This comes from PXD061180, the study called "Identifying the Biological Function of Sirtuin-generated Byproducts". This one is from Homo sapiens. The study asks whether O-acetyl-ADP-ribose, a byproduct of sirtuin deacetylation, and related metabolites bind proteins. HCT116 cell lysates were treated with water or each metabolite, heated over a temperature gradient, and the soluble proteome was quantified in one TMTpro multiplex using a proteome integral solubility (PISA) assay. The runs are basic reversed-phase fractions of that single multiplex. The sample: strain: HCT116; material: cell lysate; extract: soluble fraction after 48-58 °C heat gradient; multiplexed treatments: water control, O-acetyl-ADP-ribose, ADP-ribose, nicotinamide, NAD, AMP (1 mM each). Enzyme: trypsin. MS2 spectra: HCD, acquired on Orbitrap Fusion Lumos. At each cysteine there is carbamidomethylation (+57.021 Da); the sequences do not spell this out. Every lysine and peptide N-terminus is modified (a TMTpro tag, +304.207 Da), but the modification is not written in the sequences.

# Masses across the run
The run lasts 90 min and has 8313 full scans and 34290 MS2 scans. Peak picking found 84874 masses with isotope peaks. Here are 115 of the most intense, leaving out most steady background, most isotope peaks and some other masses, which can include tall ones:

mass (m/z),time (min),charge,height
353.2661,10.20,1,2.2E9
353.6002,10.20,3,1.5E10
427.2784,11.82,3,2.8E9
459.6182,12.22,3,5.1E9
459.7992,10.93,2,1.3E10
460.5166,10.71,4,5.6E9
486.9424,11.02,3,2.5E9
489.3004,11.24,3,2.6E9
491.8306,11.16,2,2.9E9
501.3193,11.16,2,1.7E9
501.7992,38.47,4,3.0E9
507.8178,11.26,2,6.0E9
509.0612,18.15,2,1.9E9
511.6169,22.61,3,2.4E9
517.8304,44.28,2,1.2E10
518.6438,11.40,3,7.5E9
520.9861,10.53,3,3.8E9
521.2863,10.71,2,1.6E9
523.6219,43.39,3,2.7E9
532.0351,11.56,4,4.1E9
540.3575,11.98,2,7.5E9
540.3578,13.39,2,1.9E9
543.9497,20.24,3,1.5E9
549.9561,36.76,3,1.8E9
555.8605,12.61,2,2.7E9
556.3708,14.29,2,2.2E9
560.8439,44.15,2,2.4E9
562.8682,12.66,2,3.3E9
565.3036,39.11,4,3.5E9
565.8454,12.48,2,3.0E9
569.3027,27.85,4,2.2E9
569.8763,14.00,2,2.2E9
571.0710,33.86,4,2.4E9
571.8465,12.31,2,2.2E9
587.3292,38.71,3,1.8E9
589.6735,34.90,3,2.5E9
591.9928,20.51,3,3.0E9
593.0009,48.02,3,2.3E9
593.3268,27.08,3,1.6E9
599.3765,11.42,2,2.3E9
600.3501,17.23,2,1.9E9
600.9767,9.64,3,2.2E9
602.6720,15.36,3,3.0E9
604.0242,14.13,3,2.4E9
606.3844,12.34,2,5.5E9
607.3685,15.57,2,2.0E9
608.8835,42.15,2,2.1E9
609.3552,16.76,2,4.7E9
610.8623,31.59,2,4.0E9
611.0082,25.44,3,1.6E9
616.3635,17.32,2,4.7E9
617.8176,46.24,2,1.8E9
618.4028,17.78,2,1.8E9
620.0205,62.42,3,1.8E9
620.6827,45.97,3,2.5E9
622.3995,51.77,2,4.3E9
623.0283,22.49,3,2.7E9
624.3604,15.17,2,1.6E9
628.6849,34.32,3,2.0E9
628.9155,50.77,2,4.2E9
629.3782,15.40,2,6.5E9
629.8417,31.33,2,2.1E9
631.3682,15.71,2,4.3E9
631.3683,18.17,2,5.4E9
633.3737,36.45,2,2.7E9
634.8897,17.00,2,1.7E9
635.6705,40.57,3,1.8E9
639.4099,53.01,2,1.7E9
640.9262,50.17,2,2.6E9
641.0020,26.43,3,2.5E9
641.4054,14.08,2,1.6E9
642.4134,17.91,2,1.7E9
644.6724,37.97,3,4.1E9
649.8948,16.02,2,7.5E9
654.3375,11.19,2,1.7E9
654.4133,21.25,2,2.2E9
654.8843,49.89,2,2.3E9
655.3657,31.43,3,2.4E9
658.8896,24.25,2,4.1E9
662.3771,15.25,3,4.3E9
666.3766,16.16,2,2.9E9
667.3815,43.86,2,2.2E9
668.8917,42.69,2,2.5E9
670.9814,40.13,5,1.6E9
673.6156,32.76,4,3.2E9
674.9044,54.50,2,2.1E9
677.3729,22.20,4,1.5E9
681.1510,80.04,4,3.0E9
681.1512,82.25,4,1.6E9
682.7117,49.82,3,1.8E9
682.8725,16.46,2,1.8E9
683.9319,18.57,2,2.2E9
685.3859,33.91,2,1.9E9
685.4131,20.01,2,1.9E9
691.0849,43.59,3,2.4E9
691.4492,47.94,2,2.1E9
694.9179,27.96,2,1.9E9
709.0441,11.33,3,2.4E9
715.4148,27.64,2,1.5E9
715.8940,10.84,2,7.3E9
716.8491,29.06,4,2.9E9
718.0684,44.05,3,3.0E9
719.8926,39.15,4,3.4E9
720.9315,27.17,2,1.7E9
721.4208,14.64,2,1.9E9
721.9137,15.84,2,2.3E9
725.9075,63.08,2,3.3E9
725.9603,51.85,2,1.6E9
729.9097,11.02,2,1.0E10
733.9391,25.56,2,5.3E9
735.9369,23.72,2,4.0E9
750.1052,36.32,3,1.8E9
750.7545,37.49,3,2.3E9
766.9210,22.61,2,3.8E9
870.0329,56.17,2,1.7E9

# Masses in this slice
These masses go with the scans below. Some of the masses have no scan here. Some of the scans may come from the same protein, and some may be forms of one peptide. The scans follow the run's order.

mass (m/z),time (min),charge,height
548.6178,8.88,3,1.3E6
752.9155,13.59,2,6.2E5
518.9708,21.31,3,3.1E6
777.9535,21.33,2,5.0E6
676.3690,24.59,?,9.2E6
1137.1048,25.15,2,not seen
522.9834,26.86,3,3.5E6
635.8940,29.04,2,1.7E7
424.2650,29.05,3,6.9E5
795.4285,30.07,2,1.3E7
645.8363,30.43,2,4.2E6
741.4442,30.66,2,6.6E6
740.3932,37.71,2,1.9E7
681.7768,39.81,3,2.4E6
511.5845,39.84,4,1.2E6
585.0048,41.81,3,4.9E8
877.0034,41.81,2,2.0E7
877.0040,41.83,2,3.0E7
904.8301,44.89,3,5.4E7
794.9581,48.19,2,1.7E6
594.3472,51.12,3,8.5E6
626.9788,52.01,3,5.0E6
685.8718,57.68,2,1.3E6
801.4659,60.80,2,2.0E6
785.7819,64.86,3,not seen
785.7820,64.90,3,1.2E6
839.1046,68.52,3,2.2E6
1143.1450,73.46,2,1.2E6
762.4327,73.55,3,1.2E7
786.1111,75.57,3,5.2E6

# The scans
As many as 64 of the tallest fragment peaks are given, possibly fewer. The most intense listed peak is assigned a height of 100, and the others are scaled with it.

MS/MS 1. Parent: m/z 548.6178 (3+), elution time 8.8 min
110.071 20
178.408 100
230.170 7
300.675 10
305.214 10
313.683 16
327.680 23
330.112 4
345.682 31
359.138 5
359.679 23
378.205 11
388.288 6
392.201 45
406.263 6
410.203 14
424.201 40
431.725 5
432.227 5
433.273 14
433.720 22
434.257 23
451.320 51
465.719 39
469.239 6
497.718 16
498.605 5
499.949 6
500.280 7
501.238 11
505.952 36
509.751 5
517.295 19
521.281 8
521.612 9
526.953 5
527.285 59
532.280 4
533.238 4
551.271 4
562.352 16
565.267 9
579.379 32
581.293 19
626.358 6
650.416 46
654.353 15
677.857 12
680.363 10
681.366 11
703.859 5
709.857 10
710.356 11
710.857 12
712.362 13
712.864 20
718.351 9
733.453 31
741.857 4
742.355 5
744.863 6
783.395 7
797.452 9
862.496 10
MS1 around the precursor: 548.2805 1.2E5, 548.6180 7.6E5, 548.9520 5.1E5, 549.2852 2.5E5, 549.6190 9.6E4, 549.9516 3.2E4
Interpretation: EM(ox)HEM(ox)AQK 99%
Protein: Centromere protein F (CENPF, P49454)
Ion assignments: 110.071 = Imm-H; 305.214 = cleaved tag; 359.679 = b3^2; 406.263 = a1; 424.201 = b4^2; 434.257 = b1; 451.320 = y1; 497.718 = b5^2; 500.280 = y6-CH4SO^2; 517.295 = b2-CH4SO; 527.285 = precursor-CH4SO^3; 532.280 = y6^2; 533.238 = b6^2; 562.352 = y2-NH3; 579.379 = y2; 581.293 = b2; 650.416 = y3; 654.353 = b3-CH4SO; 718.351 = b3; 733.453 = y4-CH4SO; 783.395 = b4-CH4SO; 797.452 = y4; 862.496 = y5-CH4SO

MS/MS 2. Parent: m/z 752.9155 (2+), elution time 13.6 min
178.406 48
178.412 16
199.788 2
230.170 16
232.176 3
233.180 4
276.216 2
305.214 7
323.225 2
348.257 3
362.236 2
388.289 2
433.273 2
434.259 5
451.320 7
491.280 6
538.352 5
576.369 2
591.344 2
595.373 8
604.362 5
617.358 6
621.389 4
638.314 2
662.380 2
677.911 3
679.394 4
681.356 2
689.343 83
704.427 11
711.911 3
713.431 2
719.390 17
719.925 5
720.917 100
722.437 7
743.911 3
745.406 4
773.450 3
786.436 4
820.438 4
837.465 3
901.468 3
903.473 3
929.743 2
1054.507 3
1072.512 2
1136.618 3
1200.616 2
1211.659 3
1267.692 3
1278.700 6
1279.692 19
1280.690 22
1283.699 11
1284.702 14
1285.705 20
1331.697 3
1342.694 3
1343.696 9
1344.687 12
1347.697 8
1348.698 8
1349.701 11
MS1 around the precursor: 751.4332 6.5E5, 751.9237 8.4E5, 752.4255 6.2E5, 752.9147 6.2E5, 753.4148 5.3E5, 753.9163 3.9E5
Interpretation: GELDTM(ox)SK 90%
Protein: Centromere protein F (CENPF, P49454)
Ion assignments: 305.214 = cleaved tag; 362.236 = b1; 451.320 = y1; 491.280 = b2; 538.352 = y2; 576.369 = a3; 604.362 = b3; 621.389 = y3-CH4SO; 719.390 = b4; 720.917 = precursor-CH4SO^2; 722.437 = y4-CH4SO; 743.911 = precursor-H2O^2; 786.436 = y4; 820.438 = b5; 837.465 = y5-CH4SO; 901.468 = y5; 903.473 = b6-CH4SO; 1054.507 = b7

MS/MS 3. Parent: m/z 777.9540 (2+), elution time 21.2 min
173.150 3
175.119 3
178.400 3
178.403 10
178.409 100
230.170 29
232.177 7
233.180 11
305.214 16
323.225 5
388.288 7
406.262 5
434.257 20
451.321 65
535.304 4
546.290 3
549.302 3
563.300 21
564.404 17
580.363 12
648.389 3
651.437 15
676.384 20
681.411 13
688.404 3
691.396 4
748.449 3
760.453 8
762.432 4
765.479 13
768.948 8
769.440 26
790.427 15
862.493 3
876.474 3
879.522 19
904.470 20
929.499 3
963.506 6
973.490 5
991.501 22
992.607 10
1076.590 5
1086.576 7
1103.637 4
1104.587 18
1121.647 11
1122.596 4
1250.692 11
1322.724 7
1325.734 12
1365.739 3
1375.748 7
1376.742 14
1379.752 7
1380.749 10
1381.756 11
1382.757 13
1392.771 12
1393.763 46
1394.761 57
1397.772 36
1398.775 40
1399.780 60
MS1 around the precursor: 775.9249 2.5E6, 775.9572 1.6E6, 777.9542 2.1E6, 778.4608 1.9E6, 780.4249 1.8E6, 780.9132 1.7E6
Interpretation: EELNNSLK 99%
Protein: Centromere protein F (CENPF, P49454)
Ion assignments: 305.214 = cleaved tag; 406.262 = a1; 434.257 = b1; 451.321 = y1; 535.304 = a2; 563.300 = b2; 564.404 = y2; 648.389 = a3; 651.437 = y3; 676.384 = b3; 748.449 = y4-NH3; 762.432 = a4; 765.479 = y4; 768.948 = precursor-H2O^2; 769.440 = precursor-NH3^2; 790.427 = b4; 862.493 = y5-NH3; 876.474 = a5; 879.522 = y5; 904.470 = b5; 963.506 = a6; 973.490 = b6-H2O; 991.501 = b6; 992.607 = y6; 1076.590 = a7; 1086.576 = b7-H2O; 1103.637 = y7-H2O; 1104.587 = b7; 1121.647 = y7

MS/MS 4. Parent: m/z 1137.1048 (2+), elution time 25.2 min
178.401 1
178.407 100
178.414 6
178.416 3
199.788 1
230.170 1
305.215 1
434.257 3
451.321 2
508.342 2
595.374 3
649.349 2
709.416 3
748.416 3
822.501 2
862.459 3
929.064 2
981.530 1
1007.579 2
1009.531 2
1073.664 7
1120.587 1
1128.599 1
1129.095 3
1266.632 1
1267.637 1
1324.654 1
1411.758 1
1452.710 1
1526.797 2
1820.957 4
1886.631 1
Interpretation: ESQVNFQEGQLNSGK 99%
Protein: Centromere protein F (CENPF, P49454)
Ion assignments: 305.215 = cleaved tag; 434.257 = b1; 451.321 = y1; 508.342 = y2; 595.374 = y3; 649.349 = b3; 709.416 = y4; 748.416 = b4; 822.501 = y5; 862.459 = b5; 981.530 = a6; 1007.579 = y7; 1009.531 = b6; 1128.599 = precursor-NH3^2; 1129.095 = precursor-NH3^2 M+1; 1266.632 = b8; 1267.637 = b8 M+1; 1411.758 = y10

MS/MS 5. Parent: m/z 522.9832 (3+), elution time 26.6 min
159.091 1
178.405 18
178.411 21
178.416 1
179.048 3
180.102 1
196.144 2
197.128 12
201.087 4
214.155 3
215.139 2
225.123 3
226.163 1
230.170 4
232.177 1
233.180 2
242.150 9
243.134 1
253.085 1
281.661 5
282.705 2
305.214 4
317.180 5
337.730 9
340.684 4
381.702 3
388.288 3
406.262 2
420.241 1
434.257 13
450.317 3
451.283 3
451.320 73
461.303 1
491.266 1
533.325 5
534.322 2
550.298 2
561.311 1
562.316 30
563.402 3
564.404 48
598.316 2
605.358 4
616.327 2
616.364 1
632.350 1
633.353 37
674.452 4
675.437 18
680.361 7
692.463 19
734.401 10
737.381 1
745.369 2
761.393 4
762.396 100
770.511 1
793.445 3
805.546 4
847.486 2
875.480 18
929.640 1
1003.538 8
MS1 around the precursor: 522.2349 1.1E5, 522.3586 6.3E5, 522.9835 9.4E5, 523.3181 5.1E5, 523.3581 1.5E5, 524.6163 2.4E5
Interpretation: EQAEIQIK 99%
Protein: Centromere protein F (CENPF, P49454)
Ion assignments: 201.087 = int. AE; 214.155 = int. IQ-CO; 215.139 = int. EI-CO; 225.123 = int. EI-H2O; 226.163 = y1^2; 242.150 = int. IQ; 243.134 = int. EI; 282.705 = y2^2; 305.214 = cleaved tag; 406.262 = a1; 434.257 = b1; 451.320 = y1; 534.322 = a2; 562.316 = b2; 564.404 = y2; 605.358 = a3; 616.327 = b3-NH3; 633.353 = b3; 674.452 = y3-H2O; 675.437 = y3-NH3; 692.463 = y3; 734.401 = a4; 745.369 = b4-NH3; 762.396 = b4; 805.546 = y4; 847.486 = a5; 875.480 = b5; 1003.538 = b6

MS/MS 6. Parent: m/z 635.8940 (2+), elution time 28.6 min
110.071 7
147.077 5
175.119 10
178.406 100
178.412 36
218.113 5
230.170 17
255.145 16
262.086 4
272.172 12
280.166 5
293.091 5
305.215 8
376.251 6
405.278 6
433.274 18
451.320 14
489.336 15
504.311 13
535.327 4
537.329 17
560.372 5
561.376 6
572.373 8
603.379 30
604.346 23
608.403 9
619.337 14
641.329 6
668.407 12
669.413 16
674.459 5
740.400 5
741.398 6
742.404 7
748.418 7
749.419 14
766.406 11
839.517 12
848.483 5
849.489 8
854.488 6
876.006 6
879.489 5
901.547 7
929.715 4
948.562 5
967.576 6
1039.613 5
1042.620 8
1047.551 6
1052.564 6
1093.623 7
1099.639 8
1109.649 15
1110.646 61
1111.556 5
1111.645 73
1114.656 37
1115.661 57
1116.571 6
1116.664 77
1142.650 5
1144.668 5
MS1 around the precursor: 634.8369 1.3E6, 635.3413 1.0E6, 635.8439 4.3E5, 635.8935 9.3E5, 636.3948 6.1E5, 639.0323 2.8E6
Interpretation: QAVPISVPR 90%
Protein: Sorting nexin-27 (SNX27, Q96L92)
Ion assignments: 175.119 = y1; 255.145 = y2-NH3; 272.172 = y2; 305.215 = cleaved tag; 405.278 = a1; 433.274 = b1; 504.311 = b2; 603.379 = b3; 668.407 = y6

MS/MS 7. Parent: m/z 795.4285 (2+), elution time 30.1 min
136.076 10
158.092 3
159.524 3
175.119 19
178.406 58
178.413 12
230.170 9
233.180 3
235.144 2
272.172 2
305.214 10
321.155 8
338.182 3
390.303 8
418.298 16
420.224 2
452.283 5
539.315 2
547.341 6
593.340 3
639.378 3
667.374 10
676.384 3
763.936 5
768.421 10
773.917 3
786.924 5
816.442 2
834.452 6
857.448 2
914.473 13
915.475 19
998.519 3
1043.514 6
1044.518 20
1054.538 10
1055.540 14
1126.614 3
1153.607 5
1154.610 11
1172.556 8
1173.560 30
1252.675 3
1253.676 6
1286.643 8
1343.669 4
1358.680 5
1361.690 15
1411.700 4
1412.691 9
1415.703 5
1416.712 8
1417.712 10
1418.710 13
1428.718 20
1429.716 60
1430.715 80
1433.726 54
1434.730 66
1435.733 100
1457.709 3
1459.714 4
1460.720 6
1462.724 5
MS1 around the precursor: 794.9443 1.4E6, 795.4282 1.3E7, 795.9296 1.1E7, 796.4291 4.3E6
Interpretation: IEEGTYGVVYR 99%
Protein: Cyclin-dependent kinase 11A (CDK11A, Q9UQ88) (or a close relative)
Ion assignments: 136.076 = Imm-Y; 158.092 = y1-NH3; 175.119 = y1; 305.214 = cleaved tag; 321.155 = y2-NH3; 338.182 = y2; 390.303 = a1; 418.298 = b1; 420.224 = y3-NH3; 547.341 = b2; 593.340 = y5; 676.384 = b3; 816.442 = b5-H2O; 834.452 = b5; 857.448 = y7; 914.473 = y8; 1043.514 = y9; 1054.538 = b7; 1153.607 = b8; 1172.556 = y10; 1252.675 = b9

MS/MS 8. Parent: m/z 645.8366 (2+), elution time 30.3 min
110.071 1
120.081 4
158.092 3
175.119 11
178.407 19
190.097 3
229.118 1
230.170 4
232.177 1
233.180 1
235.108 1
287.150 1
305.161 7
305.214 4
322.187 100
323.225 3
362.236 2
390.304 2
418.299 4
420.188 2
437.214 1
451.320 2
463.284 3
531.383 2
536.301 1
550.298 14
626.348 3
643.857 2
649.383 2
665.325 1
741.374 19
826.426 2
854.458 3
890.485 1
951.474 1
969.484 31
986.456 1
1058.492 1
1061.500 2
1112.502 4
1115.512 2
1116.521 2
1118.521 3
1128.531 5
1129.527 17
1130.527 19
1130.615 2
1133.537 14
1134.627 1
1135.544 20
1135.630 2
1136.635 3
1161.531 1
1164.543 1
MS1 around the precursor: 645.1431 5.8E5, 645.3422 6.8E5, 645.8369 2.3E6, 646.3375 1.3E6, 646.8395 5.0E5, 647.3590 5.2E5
Interpretation: GTYDLDFR 99%
Protein: RNA-binding protein 6 (RBM6, P78332)
Ion assignments: 120.081 = Imm-F; 158.092 = y1-NH3; 175.119 = y1; 229.118 = int. DL; 305.161 = y2-NH3; 305.214 = cleaved tag; 322.187 = y2; 362.236 = b1; 420.188 = y3-NH3; 437.214 = y3; 463.284 = b2; 550.298 = y4; 626.348 = b3; 665.325 = y5; 741.374 = b4; 854.458 = b5; 951.474 = b6-H2O; 969.484 = b6

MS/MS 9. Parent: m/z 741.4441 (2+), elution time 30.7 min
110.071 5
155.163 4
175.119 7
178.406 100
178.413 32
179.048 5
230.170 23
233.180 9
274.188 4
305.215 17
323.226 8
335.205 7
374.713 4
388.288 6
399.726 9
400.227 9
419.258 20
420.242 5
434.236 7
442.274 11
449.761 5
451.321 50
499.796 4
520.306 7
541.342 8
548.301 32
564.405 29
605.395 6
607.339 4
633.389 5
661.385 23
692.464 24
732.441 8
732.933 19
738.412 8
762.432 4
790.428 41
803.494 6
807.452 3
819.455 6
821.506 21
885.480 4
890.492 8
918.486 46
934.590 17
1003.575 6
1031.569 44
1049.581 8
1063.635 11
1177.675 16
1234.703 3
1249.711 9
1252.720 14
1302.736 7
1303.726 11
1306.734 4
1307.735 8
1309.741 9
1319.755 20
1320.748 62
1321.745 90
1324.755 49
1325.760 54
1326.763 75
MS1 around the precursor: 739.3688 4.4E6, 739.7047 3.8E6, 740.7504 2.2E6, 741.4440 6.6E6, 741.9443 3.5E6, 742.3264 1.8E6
Interpretation: NELEQLK 65% or NEIEQLK 30%
I/L variants: identical fragment masses.
Protein: Centromere protein F (CENPF, P49454) (or a close relative)
Ion assignments, taking the likeliest candidate: 305.215 = cleaved tag; 419.258 = b1; 451.321 = y1; 520.306 = a2; 548.301 = b2; 564.405 = y2; 633.389 = a3; 661.385 = b3; 692.464 = y3; 732.441 = precursor-H2O^2; 732.933 = precursor-NH3^2; 762.432 = a4; 790.428 = b4; 803.494 = y4-H2O; 821.506 = y4; 890.492 = a5; 918.486 = b5; 934.590 = y5; 1003.575 = a6; 1031.569 = b6; 1063.635 = y6

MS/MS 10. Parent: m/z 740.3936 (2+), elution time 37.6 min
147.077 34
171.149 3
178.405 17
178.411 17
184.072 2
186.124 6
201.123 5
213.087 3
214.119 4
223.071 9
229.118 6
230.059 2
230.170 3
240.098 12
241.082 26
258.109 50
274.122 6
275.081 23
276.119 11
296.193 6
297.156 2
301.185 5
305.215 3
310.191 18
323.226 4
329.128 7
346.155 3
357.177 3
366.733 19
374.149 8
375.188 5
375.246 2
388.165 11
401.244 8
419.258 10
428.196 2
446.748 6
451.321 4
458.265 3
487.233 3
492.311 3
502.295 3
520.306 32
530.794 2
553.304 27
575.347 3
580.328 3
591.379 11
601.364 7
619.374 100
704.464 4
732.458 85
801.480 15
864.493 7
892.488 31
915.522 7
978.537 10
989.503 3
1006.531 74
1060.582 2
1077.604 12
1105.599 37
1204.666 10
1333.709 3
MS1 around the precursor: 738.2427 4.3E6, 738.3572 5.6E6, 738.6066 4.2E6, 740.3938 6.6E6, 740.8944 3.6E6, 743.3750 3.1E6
Interpretation: NTVLCNVVEQ 99%
Protein: E3 ubiquitin/ISG15 ligase TRIM25 (TRIM25, Q14258)
Ion assignments: 147.077 = y1; 186.124 = int. NV-CO; 201.123 = int. TV; 214.119 = int. NV; 229.118 = int. VE; 258.109 = y2-H2O; 274.122 = int. LC; 275.081 = int. CN; 276.119 = y2; 305.215 = cleaved tag; 357.177 = y3-H2O; 374.149 = int. CNV; 375.188 = y3; 388.165 = int. LCN; 419.258 = b1; 487.233 = int. VLCN; 492.311 = a2; 502.295 = b2-H2O; 520.306 = b2; 591.379 = a3; 601.364 = b3-H2O; 619.374 = b3; 704.464 = a4; 732.458 = b4; 864.493 = a5; 892.488 = b5; 978.537 = a6; 989.503 = b6-NH3; 1006.531 = b6; 1077.604 = a7; 1105.599 = b7; 1204.666 = b8; 1333.709 = b9

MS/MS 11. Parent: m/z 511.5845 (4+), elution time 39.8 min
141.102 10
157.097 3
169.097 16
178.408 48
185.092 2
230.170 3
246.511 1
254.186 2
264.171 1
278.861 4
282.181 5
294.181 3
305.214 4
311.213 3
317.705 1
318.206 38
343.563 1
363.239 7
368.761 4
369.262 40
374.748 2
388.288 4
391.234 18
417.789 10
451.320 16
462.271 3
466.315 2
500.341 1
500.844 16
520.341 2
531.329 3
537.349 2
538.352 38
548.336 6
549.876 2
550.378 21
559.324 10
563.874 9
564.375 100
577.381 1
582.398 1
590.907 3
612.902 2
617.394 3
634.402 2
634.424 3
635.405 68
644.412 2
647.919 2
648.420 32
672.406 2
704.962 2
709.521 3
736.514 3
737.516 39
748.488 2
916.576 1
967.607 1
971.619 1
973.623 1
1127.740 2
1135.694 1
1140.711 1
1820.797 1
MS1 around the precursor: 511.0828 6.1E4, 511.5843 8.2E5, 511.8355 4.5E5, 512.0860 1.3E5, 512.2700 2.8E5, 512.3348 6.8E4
Interpretation: KPPPVPALPSK 99%
Protein: E3 ubiquitin/ISG15 ligase TRIM25 (TRIM25, Q14258)
Ion assignments: 141.102 = int. PA-CO; 157.097 = int. PS-CO; 169.097 = int. PA; 185.092 = int. PS; 282.181 = int. PAL; 294.181 = int. PPV; 305.214 = cleaved tag; 318.206 = y3^2; 369.262 = b1^2; 374.748 = y4^2; 391.234 = int. PPPV; 417.789 = b2^2; 451.320 = y1; 462.271 = int. PPVPA; 466.315 = b3^2; 520.341 = y2-H2O; 538.352 = y2; 548.336 = y8-NH3^2; 559.324 = int. PPPVPA; 564.375 = b5^2; 612.902 = b6^2; 617.394 = y3-H2O; 635.405 = y3; 648.420 = b7^2; 704.962 = b8^2; 709.521 = a1; 737.516 = b1; 748.488 = y4; 916.576 = y6; 1127.740 = b5

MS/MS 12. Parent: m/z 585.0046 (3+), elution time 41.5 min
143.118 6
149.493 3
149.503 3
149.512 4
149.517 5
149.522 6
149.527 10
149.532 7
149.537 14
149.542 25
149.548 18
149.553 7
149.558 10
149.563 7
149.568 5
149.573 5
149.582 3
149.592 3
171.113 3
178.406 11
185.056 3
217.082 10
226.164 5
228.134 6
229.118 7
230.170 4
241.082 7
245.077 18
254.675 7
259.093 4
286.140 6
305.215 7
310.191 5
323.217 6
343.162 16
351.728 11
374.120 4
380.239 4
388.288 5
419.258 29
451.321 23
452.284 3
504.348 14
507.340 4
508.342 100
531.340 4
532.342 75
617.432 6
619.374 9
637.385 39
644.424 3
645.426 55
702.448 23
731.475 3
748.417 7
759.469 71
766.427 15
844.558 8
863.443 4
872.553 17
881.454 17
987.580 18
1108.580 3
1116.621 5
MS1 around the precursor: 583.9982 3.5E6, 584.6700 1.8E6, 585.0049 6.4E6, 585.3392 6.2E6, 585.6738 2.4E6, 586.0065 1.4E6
Interpretation: NIIGGLDEEGK 99%
Protein: Proteasome subunit beta type-1 (PSMB1, P20618)
Ion assignments: 143.118 = int. IG-CO; 171.113 = int. IG; 217.082 = int. DE-CO; 226.164 = y1^2; 228.134 = int. IGG; 229.118 = int. LD; 241.082 = int. EE-H2O; 245.077 = int. DE; 254.675 = y2^2; 259.093 = int. EE; 286.140 = int. GLD; 305.215 = cleaved tag; 310.191 = y3-H2O^2; 343.162 = int. GGLD; 374.120 = int. DEE; 419.258 = b1; 451.321 = y1; 504.348 = a2; 508.342 = y2; 532.342 = b2; 617.432 = a3; 619.374 = y3-H2O; 637.385 = y3; 645.426 = b3; 702.448 = b4; 731.475 = a5; 748.417 = y4-H2O; 759.469 = b5; 766.427 = y4; 844.558 = a6; 863.443 = y5-H2O; 872.553 = b6; 881.454 = y5; 987.580 = b7; 1108.580 = y8; 1116.621 = b8

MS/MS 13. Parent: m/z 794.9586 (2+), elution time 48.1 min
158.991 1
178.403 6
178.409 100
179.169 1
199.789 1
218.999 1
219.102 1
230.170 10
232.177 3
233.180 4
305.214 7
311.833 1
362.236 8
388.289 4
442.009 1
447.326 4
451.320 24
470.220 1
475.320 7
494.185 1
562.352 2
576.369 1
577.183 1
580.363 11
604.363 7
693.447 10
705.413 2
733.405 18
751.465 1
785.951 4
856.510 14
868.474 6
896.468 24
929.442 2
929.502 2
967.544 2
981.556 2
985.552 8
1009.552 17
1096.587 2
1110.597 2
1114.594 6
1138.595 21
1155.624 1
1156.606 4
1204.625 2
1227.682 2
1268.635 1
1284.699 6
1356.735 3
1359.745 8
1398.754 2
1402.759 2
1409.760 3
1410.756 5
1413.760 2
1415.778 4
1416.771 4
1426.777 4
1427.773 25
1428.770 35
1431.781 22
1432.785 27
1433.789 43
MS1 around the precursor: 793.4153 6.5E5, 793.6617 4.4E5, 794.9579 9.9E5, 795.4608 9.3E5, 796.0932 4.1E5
Interpretation: GLEEYLEK 99%
Protein: Sorting nexin-27 (SNX27, Q96L92)
Ion assignments: 305.214 = cleaved tag; 362.236 = b1; 447.326 = a2; 451.320 = y1; 475.320 = b2; 562.352 = y2-H2O; 576.369 = a3; 580.363 = y2; 604.363 = b3; 693.447 = y3; 705.413 = a4; 733.405 = b4; 785.951 = precursor-H2O^2; 856.510 = y4; 868.474 = a5; 896.468 = b5; 967.544 = y5-H2O; 981.556 = a6; 985.552 = y5; 1009.552 = b6; 1096.587 = y6-H2O; 1110.597 = a7; 1114.594 = y6; 1138.595 = b7; 1227.682 = y7

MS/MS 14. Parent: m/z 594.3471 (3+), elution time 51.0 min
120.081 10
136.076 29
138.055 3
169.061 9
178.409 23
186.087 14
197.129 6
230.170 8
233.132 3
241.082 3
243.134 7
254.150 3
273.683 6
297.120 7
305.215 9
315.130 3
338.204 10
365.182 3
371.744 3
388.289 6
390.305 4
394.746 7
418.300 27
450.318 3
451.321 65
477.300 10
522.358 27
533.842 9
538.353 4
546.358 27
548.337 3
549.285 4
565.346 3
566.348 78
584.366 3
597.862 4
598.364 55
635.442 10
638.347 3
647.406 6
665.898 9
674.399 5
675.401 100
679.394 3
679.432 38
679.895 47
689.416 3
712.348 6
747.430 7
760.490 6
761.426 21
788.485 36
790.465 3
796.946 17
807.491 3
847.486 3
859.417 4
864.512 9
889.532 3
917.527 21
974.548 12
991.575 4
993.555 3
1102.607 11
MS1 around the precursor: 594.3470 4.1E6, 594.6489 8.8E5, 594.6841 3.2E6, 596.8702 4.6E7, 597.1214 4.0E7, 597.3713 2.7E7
Interpretation: IQELEGQLDK 99%
Protein: Centromere protein F (CENPF, P49454)
Ion assignments: 186.087 = int. GQ; 243.134 = int. EL; 297.120 = int. EGQ-H2O; 305.215 = cleaved tag; 315.130 = int. EGQ; 390.305 = a1; 418.300 = b1; 451.321 = y1; 546.358 = b2; 548.337 = y2-H2O; 566.348 = y2; 647.406 = a3; 675.401 = b3; 679.432 = y3; 760.490 = a4; 788.485 = b4; 790.465 = y4-NH3; 807.491 = y4; 847.486 = y5-NH3; 864.512 = y5; 889.532 = a5; 917.527 = b5; 974.548 = b6; 993.555 = y6; 1102.607 = b7

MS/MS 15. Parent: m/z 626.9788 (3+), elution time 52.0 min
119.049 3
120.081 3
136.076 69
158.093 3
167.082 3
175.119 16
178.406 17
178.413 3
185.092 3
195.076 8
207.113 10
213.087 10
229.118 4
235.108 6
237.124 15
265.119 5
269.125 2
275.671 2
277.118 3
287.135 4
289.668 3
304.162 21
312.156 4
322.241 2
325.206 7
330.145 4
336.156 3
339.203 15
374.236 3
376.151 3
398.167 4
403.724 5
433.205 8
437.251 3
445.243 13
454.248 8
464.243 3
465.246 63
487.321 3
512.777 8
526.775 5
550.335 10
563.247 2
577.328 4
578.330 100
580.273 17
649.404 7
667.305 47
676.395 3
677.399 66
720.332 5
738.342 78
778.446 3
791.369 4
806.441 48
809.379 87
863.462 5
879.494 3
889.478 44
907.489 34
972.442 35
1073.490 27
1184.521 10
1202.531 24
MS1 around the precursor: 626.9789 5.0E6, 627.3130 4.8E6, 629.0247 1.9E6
Interpretation: CLVETYAASFEER 99%
Protein: tRNA:m(4)X modification enzyme TRM13 homolog (TRMT13, Q9NUP7)
Ion assignments: 120.081 = Imm-F; 136.076 = Imm-Y; 158.093 = y1-NH3; 175.119 = y1; 207.113 = int. YA-CO; 229.118 = int. VE; 235.108 = int. YA; 237.124 = int. TY-CO; 265.119 = int. TY; 277.118 = int. FE; 287.135 = y2-NH3; 304.162 = y2; 336.156 = int. TYA; 433.205 = y3; 437.251 = a1; 465.246 = b1; 550.335 = a2; 563.247 = y4-NH3; 578.330 = b2; 580.273 = y4; 649.404 = a3; 667.305 = y5; 677.399 = b3; 720.332 = y6-H2O; 738.342 = y6; 778.446 = a4; 791.369 = y7-H2O; 806.441 = b4; 809.379 = y7; 879.494 = a5; 889.478 = b5-H2O; 907.489 = b5; 972.442 = y8; 1073.490 = y9; 1184.521 = y10-H2O; 1202.531 = y10

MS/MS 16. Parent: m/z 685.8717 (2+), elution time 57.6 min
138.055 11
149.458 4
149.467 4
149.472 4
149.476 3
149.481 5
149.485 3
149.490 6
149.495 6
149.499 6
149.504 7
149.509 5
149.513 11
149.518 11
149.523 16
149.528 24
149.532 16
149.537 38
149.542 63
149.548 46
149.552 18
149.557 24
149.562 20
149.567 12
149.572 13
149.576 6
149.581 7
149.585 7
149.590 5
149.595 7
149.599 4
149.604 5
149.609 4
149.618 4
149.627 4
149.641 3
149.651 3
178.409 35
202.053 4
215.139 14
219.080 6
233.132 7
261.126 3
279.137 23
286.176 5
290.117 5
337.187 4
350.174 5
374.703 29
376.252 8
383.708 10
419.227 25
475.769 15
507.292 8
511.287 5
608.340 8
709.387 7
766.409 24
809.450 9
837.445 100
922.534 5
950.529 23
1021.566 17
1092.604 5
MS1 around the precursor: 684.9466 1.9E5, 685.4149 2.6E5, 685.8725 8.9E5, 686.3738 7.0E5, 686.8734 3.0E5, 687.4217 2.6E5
Interpretation: AMTTGAIAAM(ox)L 99%
Protein: Proteasome subunit beta type-1 (PSMB1, P20618)
Ion assignments: 215.139 = y2-CH4SO; 261.126 = y2-H2O; 279.137 = y2; 286.176 = y3-CH4SO; 290.117 = int. AAM(ox); 350.174 = y3; 376.252 = b1; 507.292 = b2; 608.340 = b3; 709.387 = b4; 766.409 = b5; 809.450 = a6; 837.445 = b6; 922.534 = a7; 950.529 = b7; 1021.566 = b8; 1092.604 = b9

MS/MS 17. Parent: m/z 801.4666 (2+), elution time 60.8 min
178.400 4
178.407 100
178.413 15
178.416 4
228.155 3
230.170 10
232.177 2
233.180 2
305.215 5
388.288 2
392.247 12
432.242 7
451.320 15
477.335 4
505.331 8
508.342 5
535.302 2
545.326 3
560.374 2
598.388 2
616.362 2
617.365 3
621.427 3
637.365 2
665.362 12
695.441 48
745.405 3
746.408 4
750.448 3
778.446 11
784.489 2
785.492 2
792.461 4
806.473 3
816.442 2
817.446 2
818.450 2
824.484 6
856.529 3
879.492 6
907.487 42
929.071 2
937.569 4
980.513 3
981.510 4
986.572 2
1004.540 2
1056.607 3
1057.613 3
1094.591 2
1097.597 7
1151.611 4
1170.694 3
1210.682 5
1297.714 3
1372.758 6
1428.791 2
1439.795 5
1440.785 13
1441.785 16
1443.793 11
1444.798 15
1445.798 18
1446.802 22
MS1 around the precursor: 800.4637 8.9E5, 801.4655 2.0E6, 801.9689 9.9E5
Interpretation: SICLEPFK 99%
Protein: E3 ubiquitin/ISG15 ligase TRIM25 (TRIM25, Q14258)
Ion assignments: 305.215 = cleaved tag; 392.247 = b1; 451.320 = y1; 477.335 = a2; 505.331 = b2; 598.388 = y2; 637.365 = a3; 665.362 = b3; 695.441 = y3; 750.448 = a4; 778.446 = b4; 792.461 = precursor-H2O^2; 806.473 = y4-H2O; 824.484 = y4; 879.492 = a5; 907.487 = b5; 937.569 = y5; 1004.540 = b6; 1097.597 = y6; 1151.611 = b7; 1210.682 = y7

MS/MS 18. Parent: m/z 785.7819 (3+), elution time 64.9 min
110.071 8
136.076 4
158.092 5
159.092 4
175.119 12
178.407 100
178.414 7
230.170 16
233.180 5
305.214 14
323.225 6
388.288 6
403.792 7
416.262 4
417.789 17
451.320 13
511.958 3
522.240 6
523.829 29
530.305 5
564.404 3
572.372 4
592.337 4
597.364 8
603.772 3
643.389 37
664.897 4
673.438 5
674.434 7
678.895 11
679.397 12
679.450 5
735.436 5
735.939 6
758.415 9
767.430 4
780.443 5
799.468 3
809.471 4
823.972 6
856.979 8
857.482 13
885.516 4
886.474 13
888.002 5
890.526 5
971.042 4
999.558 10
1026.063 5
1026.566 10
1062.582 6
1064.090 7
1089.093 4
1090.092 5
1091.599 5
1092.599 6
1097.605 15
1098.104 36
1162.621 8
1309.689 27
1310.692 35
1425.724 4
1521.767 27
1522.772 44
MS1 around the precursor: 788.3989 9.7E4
Interpretation: PKPDFYIQDINAGLR 99%
Protein: tRNA:m(4)X modification enzyme TRM13 homolog (TRMT13, Q9NUP7)
Ion assignments: 136.076 = Imm-Y; 158.092 = y1-NH3; 175.119 = y1; 305.214 = cleaved tag; 416.262 = y4; 417.789 = b2^2; 523.829 = b4^2; 530.305 = y5; 597.364 = b5^2; 643.389 = y6; 678.895 = b6^2; 679.397 = b6^2 M+1; 735.436 = b7^2; 735.939 = b7^2 M+1; 758.415 = y7; 799.468 = b8^2; 856.979 = b9^2; 857.482 = b9^2 M+1; 886.474 = y8; 999.558 = y9; 1026.063 = b13-NH3^2; 1026.566 = b13-NH3^2 M+1; 1162.621 = y10; 1309.689 = y11; 1310.692 = y11 M+1; 1521.767 = y13; 1522.772 = y13 M+1

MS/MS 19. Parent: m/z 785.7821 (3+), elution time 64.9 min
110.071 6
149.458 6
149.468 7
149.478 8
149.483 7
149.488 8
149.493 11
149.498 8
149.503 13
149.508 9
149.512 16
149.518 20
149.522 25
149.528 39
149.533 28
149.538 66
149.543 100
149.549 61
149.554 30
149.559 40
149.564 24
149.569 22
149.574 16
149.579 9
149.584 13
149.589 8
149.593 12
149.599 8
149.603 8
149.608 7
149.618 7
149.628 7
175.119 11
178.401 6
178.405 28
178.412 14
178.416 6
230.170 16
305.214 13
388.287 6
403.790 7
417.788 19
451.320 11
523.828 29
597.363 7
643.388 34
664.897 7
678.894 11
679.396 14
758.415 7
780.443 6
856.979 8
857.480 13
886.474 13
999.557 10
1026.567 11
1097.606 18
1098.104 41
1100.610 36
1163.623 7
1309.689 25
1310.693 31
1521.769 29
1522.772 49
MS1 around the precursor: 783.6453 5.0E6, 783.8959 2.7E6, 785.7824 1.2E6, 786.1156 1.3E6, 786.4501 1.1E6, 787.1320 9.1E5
Same precursor as scan 18 and at about the same time. Shared peaks include that scan's b9^2, y1, y6, y7, y8, y9, y11 and y13.
Interpretation: PKPDFYIQDINAGLR 99%
Protein: tRNA:m(4)X modification enzyme TRM13 homolog (TRMT13, Q9NUP7)
Ion assignments: 175.119 = y1; 305.214 = cleaved tag; 417.788 = b2^2; 523.828 = b4^2; 597.363 = b5^2; 643.388 = y6; 678.894 = b6^2; 679.396 = b6^2 M+1; 758.415 = y7; 856.979 = b9^2; 857.480 = b9^2 M+1; 886.474 = y8; 999.557 = y9; 1309.689 = y11; 1310.693 = y11 M+1; 1521.769 = y13; 1522.772 = y13 M+1

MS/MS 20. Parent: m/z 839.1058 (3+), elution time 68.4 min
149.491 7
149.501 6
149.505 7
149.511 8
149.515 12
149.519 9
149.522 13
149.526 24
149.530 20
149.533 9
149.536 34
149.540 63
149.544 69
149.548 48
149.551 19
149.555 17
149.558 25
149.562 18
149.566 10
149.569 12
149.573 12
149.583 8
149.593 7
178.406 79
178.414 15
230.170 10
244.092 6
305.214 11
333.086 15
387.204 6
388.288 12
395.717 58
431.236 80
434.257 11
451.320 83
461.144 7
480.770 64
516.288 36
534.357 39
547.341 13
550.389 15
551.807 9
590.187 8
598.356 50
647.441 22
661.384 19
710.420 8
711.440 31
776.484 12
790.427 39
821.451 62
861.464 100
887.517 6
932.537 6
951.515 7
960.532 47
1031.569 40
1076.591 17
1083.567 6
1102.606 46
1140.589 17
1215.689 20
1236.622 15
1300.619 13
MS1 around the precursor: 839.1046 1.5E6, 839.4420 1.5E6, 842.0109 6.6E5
Interpretation: ELNEAVAALCGDQEIM(ox)K 99%
Protein: Centromere protein F (CENPF, P49454)
Ion assignments: 305.214 = cleaved tag; 333.086 = int. CGD; 434.257 = b1; 451.320 = y1; 461.144 = int. CGDQ; 534.357 = y2-CH4SO; 547.341 = b2; 598.356 = y2; 647.441 = y3-CH4SO; 661.384 = b3; 711.440 = y3; 776.484 = y4-CH4SO; 790.427 = b4; 861.464 = b5; 932.537 = a6; 951.515 = y5-NH3; 960.532 = b6; 1031.569 = b7; 1076.591 = y7-CH4SO; 1083.567 = y6; 1102.606 = b8; 1140.589 = y7; 1215.689 = b9; 1236.622 = y8-CH4SO; 1300.619 = y8

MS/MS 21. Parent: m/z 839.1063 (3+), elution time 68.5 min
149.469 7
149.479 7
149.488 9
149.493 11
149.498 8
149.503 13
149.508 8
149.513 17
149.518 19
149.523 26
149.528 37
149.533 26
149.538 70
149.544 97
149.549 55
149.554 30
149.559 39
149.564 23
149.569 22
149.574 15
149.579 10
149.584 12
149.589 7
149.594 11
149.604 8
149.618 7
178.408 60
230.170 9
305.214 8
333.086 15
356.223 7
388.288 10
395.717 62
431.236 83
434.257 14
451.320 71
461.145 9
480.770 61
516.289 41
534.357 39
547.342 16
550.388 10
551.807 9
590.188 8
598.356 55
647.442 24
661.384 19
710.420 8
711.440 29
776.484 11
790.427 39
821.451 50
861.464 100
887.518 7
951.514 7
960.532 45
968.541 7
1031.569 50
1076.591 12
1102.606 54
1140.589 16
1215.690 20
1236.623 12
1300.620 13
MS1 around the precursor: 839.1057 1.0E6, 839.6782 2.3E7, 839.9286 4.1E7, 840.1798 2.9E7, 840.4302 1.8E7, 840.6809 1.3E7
The same precursor as scan 20 and at about the same time. Shared peaks include that scan's b7, b8, b9, y1, y2, y3, y7 and y8.
Interpretation: ELNEAVAALCGDQEIM(ox)K 99%
Protein: Centromere protein F (CENPF, P49454)
Ion assignments: 305.214 = cleaved tag; 333.086 = int. CGD; 356.223 = y3^2; 434.257 = b1; 451.320 = y1; 461.145 = int. CGDQ; 534.357 = y2-CH4SO; 547.342 = b2; 598.356 = y2; 647.442 = y3-CH4SO; 661.384 = b3; 711.440 = y3; 776.484 = y4-CH4SO; 790.427 = b4; 861.464 = b5; 951.514 = y5-NH3; 960.532 = b6; 968.541 = y5; 1031.569 = b7; 1076.591 = y7-CH4SO; 1102.606 = b8; 1140.589 = y7; 1215.690 = b9; 1236.623 = y8-CH4SO; 1300.620 = y8

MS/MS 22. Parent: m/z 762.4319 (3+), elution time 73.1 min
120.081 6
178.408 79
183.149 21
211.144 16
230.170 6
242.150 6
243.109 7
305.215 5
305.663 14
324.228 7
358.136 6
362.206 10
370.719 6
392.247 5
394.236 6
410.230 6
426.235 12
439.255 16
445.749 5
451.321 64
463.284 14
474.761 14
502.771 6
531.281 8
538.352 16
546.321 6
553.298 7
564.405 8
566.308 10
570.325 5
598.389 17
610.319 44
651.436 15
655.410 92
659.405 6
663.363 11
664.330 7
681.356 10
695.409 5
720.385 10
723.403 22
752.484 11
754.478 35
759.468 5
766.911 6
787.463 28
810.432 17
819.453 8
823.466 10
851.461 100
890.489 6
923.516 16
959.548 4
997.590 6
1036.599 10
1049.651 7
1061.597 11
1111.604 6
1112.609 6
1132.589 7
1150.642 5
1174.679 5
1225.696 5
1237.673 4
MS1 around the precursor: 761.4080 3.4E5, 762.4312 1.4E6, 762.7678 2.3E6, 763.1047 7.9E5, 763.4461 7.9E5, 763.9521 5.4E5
Interpretation: SAM(ox)LQPLLDNQVGFK 99%
Protein: Proteasome subunit beta type-1 (PSMB1, P20618)
Ion assignments: 120.081 = Imm-F; 183.149 = int. PL-CO; 211.144 = int. PL; 242.150 = int. LQ; 243.109 = int. NQ; 305.215 = cleaved tag; 324.228 = int. PLL; 358.136 = int. DNQ; 392.247 = b1; 439.255 = int. PLLD; 451.321 = y1; 463.284 = b2; 546.321 = b3-CH4SO; 553.298 = int. PLLDN; 598.389 = y2; 610.319 = b3; 655.410 = y3; 659.405 = b4-CH4SO; 681.356 = int. PLLDNQ; 695.409 = a4; 723.403 = b4; 754.478 = y4; 787.463 = b5-CH4SO; 823.466 = a5; 851.461 = b5; 1061.597 = b7; 1111.604 = y7; 1112.609 = y7 M+1; 1174.679 = b8

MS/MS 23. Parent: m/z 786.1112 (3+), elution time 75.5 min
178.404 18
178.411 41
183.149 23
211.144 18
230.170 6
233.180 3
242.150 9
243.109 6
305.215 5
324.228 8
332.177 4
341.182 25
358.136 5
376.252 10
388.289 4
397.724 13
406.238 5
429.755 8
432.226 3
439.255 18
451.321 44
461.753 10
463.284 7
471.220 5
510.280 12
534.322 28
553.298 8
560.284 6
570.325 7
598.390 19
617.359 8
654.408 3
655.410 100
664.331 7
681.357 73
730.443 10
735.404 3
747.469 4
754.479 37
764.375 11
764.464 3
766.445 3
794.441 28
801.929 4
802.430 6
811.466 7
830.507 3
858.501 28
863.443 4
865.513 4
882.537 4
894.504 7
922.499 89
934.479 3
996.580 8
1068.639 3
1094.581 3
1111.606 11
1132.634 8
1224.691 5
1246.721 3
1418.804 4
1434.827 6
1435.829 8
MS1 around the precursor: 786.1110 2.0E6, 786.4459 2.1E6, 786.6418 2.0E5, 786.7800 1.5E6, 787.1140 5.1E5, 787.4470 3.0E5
Compared with scan 22, the neutral mass is about 71.04 Da heavier. Recurring here: that scan's y1, y2, y3, y4 and y7. Moved by the same mass: scan 22's b1 to 463.284 (b2 here), b2 to 534.322 (b3 here), b3 to 681.357 (b4 here), b4 to 794.441 (b5 here), b5 to 922.499 (b6 here).
Interpretation: ASAM(ox)LQPLLDNQVGFK 99%
Protein: Proteasome subunit beta type-1 (PSMB1, P20618)
Ion assignments: 183.149 = int. PL-CO; 211.144 = int. PL; 242.150 = int. LQ; 243.109 = int. NQ; 305.215 = cleaved tag; 324.228 = int. PLL; 358.136 = int. DNQ; 376.252 = b1; 432.226 = int. QVGF; 439.255 = int. PLLD; 451.321 = y1; 463.284 = b2; 471.220 = int. LDNQ; 534.322 = b3; 553.298 = int. PLLDN; 598.390 = y2; 617.359 = b4-CH4SO; 655.410 = y3; 681.357 = b4; 730.443 = b5-CH4SO; 754.479 = y4; 766.445 = a5; 794.441 = b5; 858.501 = b6-CH4SO; 865.513 = y5-NH3; 882.537 = y5; 894.504 = a6; 922.499 = b6; 996.580 = y6; 1068.639 = b8-CH4SO; 1094.581 = y7-NH3; 1111.606 = y7; 1132.634 = b8; 1224.691 = y8; 1434.827 = y10; 1435.829 = y10 M+1

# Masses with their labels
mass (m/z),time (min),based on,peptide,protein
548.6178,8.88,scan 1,EM(ox)HEM(ox)AQK,CENPF
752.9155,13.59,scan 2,GELDTM(ox)SK,CENPF
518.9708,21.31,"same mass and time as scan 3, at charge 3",EELNNSLK,CENPF
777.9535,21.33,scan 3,EELNNSLK,CENPF
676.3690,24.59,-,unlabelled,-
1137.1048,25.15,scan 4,ESQVNFQEGQLNSGK,CENPF
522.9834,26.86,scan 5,EQAEIQIK,CENPF
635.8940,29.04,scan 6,QAVPISVPR,SNX27
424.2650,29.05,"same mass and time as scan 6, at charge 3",QAVPISVPR,SNX27
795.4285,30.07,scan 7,IEEGTYGVVYR,CDK11A (or a close relative)
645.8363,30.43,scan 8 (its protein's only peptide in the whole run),GTYDLDFR,RBM6 (rests on one peptide)
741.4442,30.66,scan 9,NELEQLK (I or L uncertain),CENPF (or a close relative)
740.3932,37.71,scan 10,NTVLCNVVEQ,TRIM25
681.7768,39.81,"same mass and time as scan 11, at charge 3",KPPPVPALPSK,TRIM25
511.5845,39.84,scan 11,KPPPVPALPSK,TRIM25
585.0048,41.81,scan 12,NIIGGLDEEGK,PSMB1
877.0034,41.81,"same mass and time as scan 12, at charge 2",NIIGGLDEEGK,PSMB1
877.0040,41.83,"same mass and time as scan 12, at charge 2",NIIGGLDEEGK,PSMB1
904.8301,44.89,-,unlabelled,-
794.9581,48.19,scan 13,GLEEYLEK,SNX27
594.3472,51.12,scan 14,IQELEGQLDK,CENPF
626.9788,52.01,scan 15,CLVETYAASFEER,TRMT13
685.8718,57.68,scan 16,AMTTGAIAAM(ox)L,PSMB1
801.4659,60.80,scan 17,SICLEPFK,TRIM25
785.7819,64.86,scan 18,PKPDFYIQDINAGLR,TRMT13
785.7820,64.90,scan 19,PKPDFYIQDINAGLR,TRMT13
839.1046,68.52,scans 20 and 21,ELNEAVAALCGDQEIM(ox)K,CENPF
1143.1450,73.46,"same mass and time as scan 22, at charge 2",SAM(ox)LQPLLDNQVGFK,PSMB1
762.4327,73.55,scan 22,SAM(ox)LQPLLDNQVGFK,PSMB1
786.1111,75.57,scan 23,ASAM(ox)LQPLLDNQVGFK,PSMB1

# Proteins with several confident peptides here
- Scans 1, 2, 3, 4, 5, 9, 14, 20 and 21: 8 peptides of Centromere protein F (CENPF, P49454). These scans cover residues 20-29, 94-108, 1069-1075, 1965-1972, 2244-2251, 2267-2283, 2624-2631 and 2754-2761 of its 3114 residues. 1 of the peptides could also come from a close relative.
- Scans 6 and 13: 2 peptides of Sorting nexin-27 (SNX27, Q96L92). These scans cover residues 161-169 and 238-245 of its 541 residues.
- Scans 10, 11 and 17: 3 peptides of E3 ubiquitin/ISG15 ligase TRIM25 (TRIM25, Q14258). These scans cover residues 14-21, 66-75 and 392-402 of its 630 residues.
- Scans 12, 16, 22 and 23: 4 peptides of Proteasome subunit beta type-1 (PSMB1, P20618). These scans cover residues 110-120, 136-146 and 169-184 of its 241 residues.
- Scans 15, 18 and 19: 2 peptides of tRNA:m(4)X modification enzyme TRM13 homolog (TRMT13, Q9NUP7). These scans cover residues 85-99 and 278-290 of its 481 residues.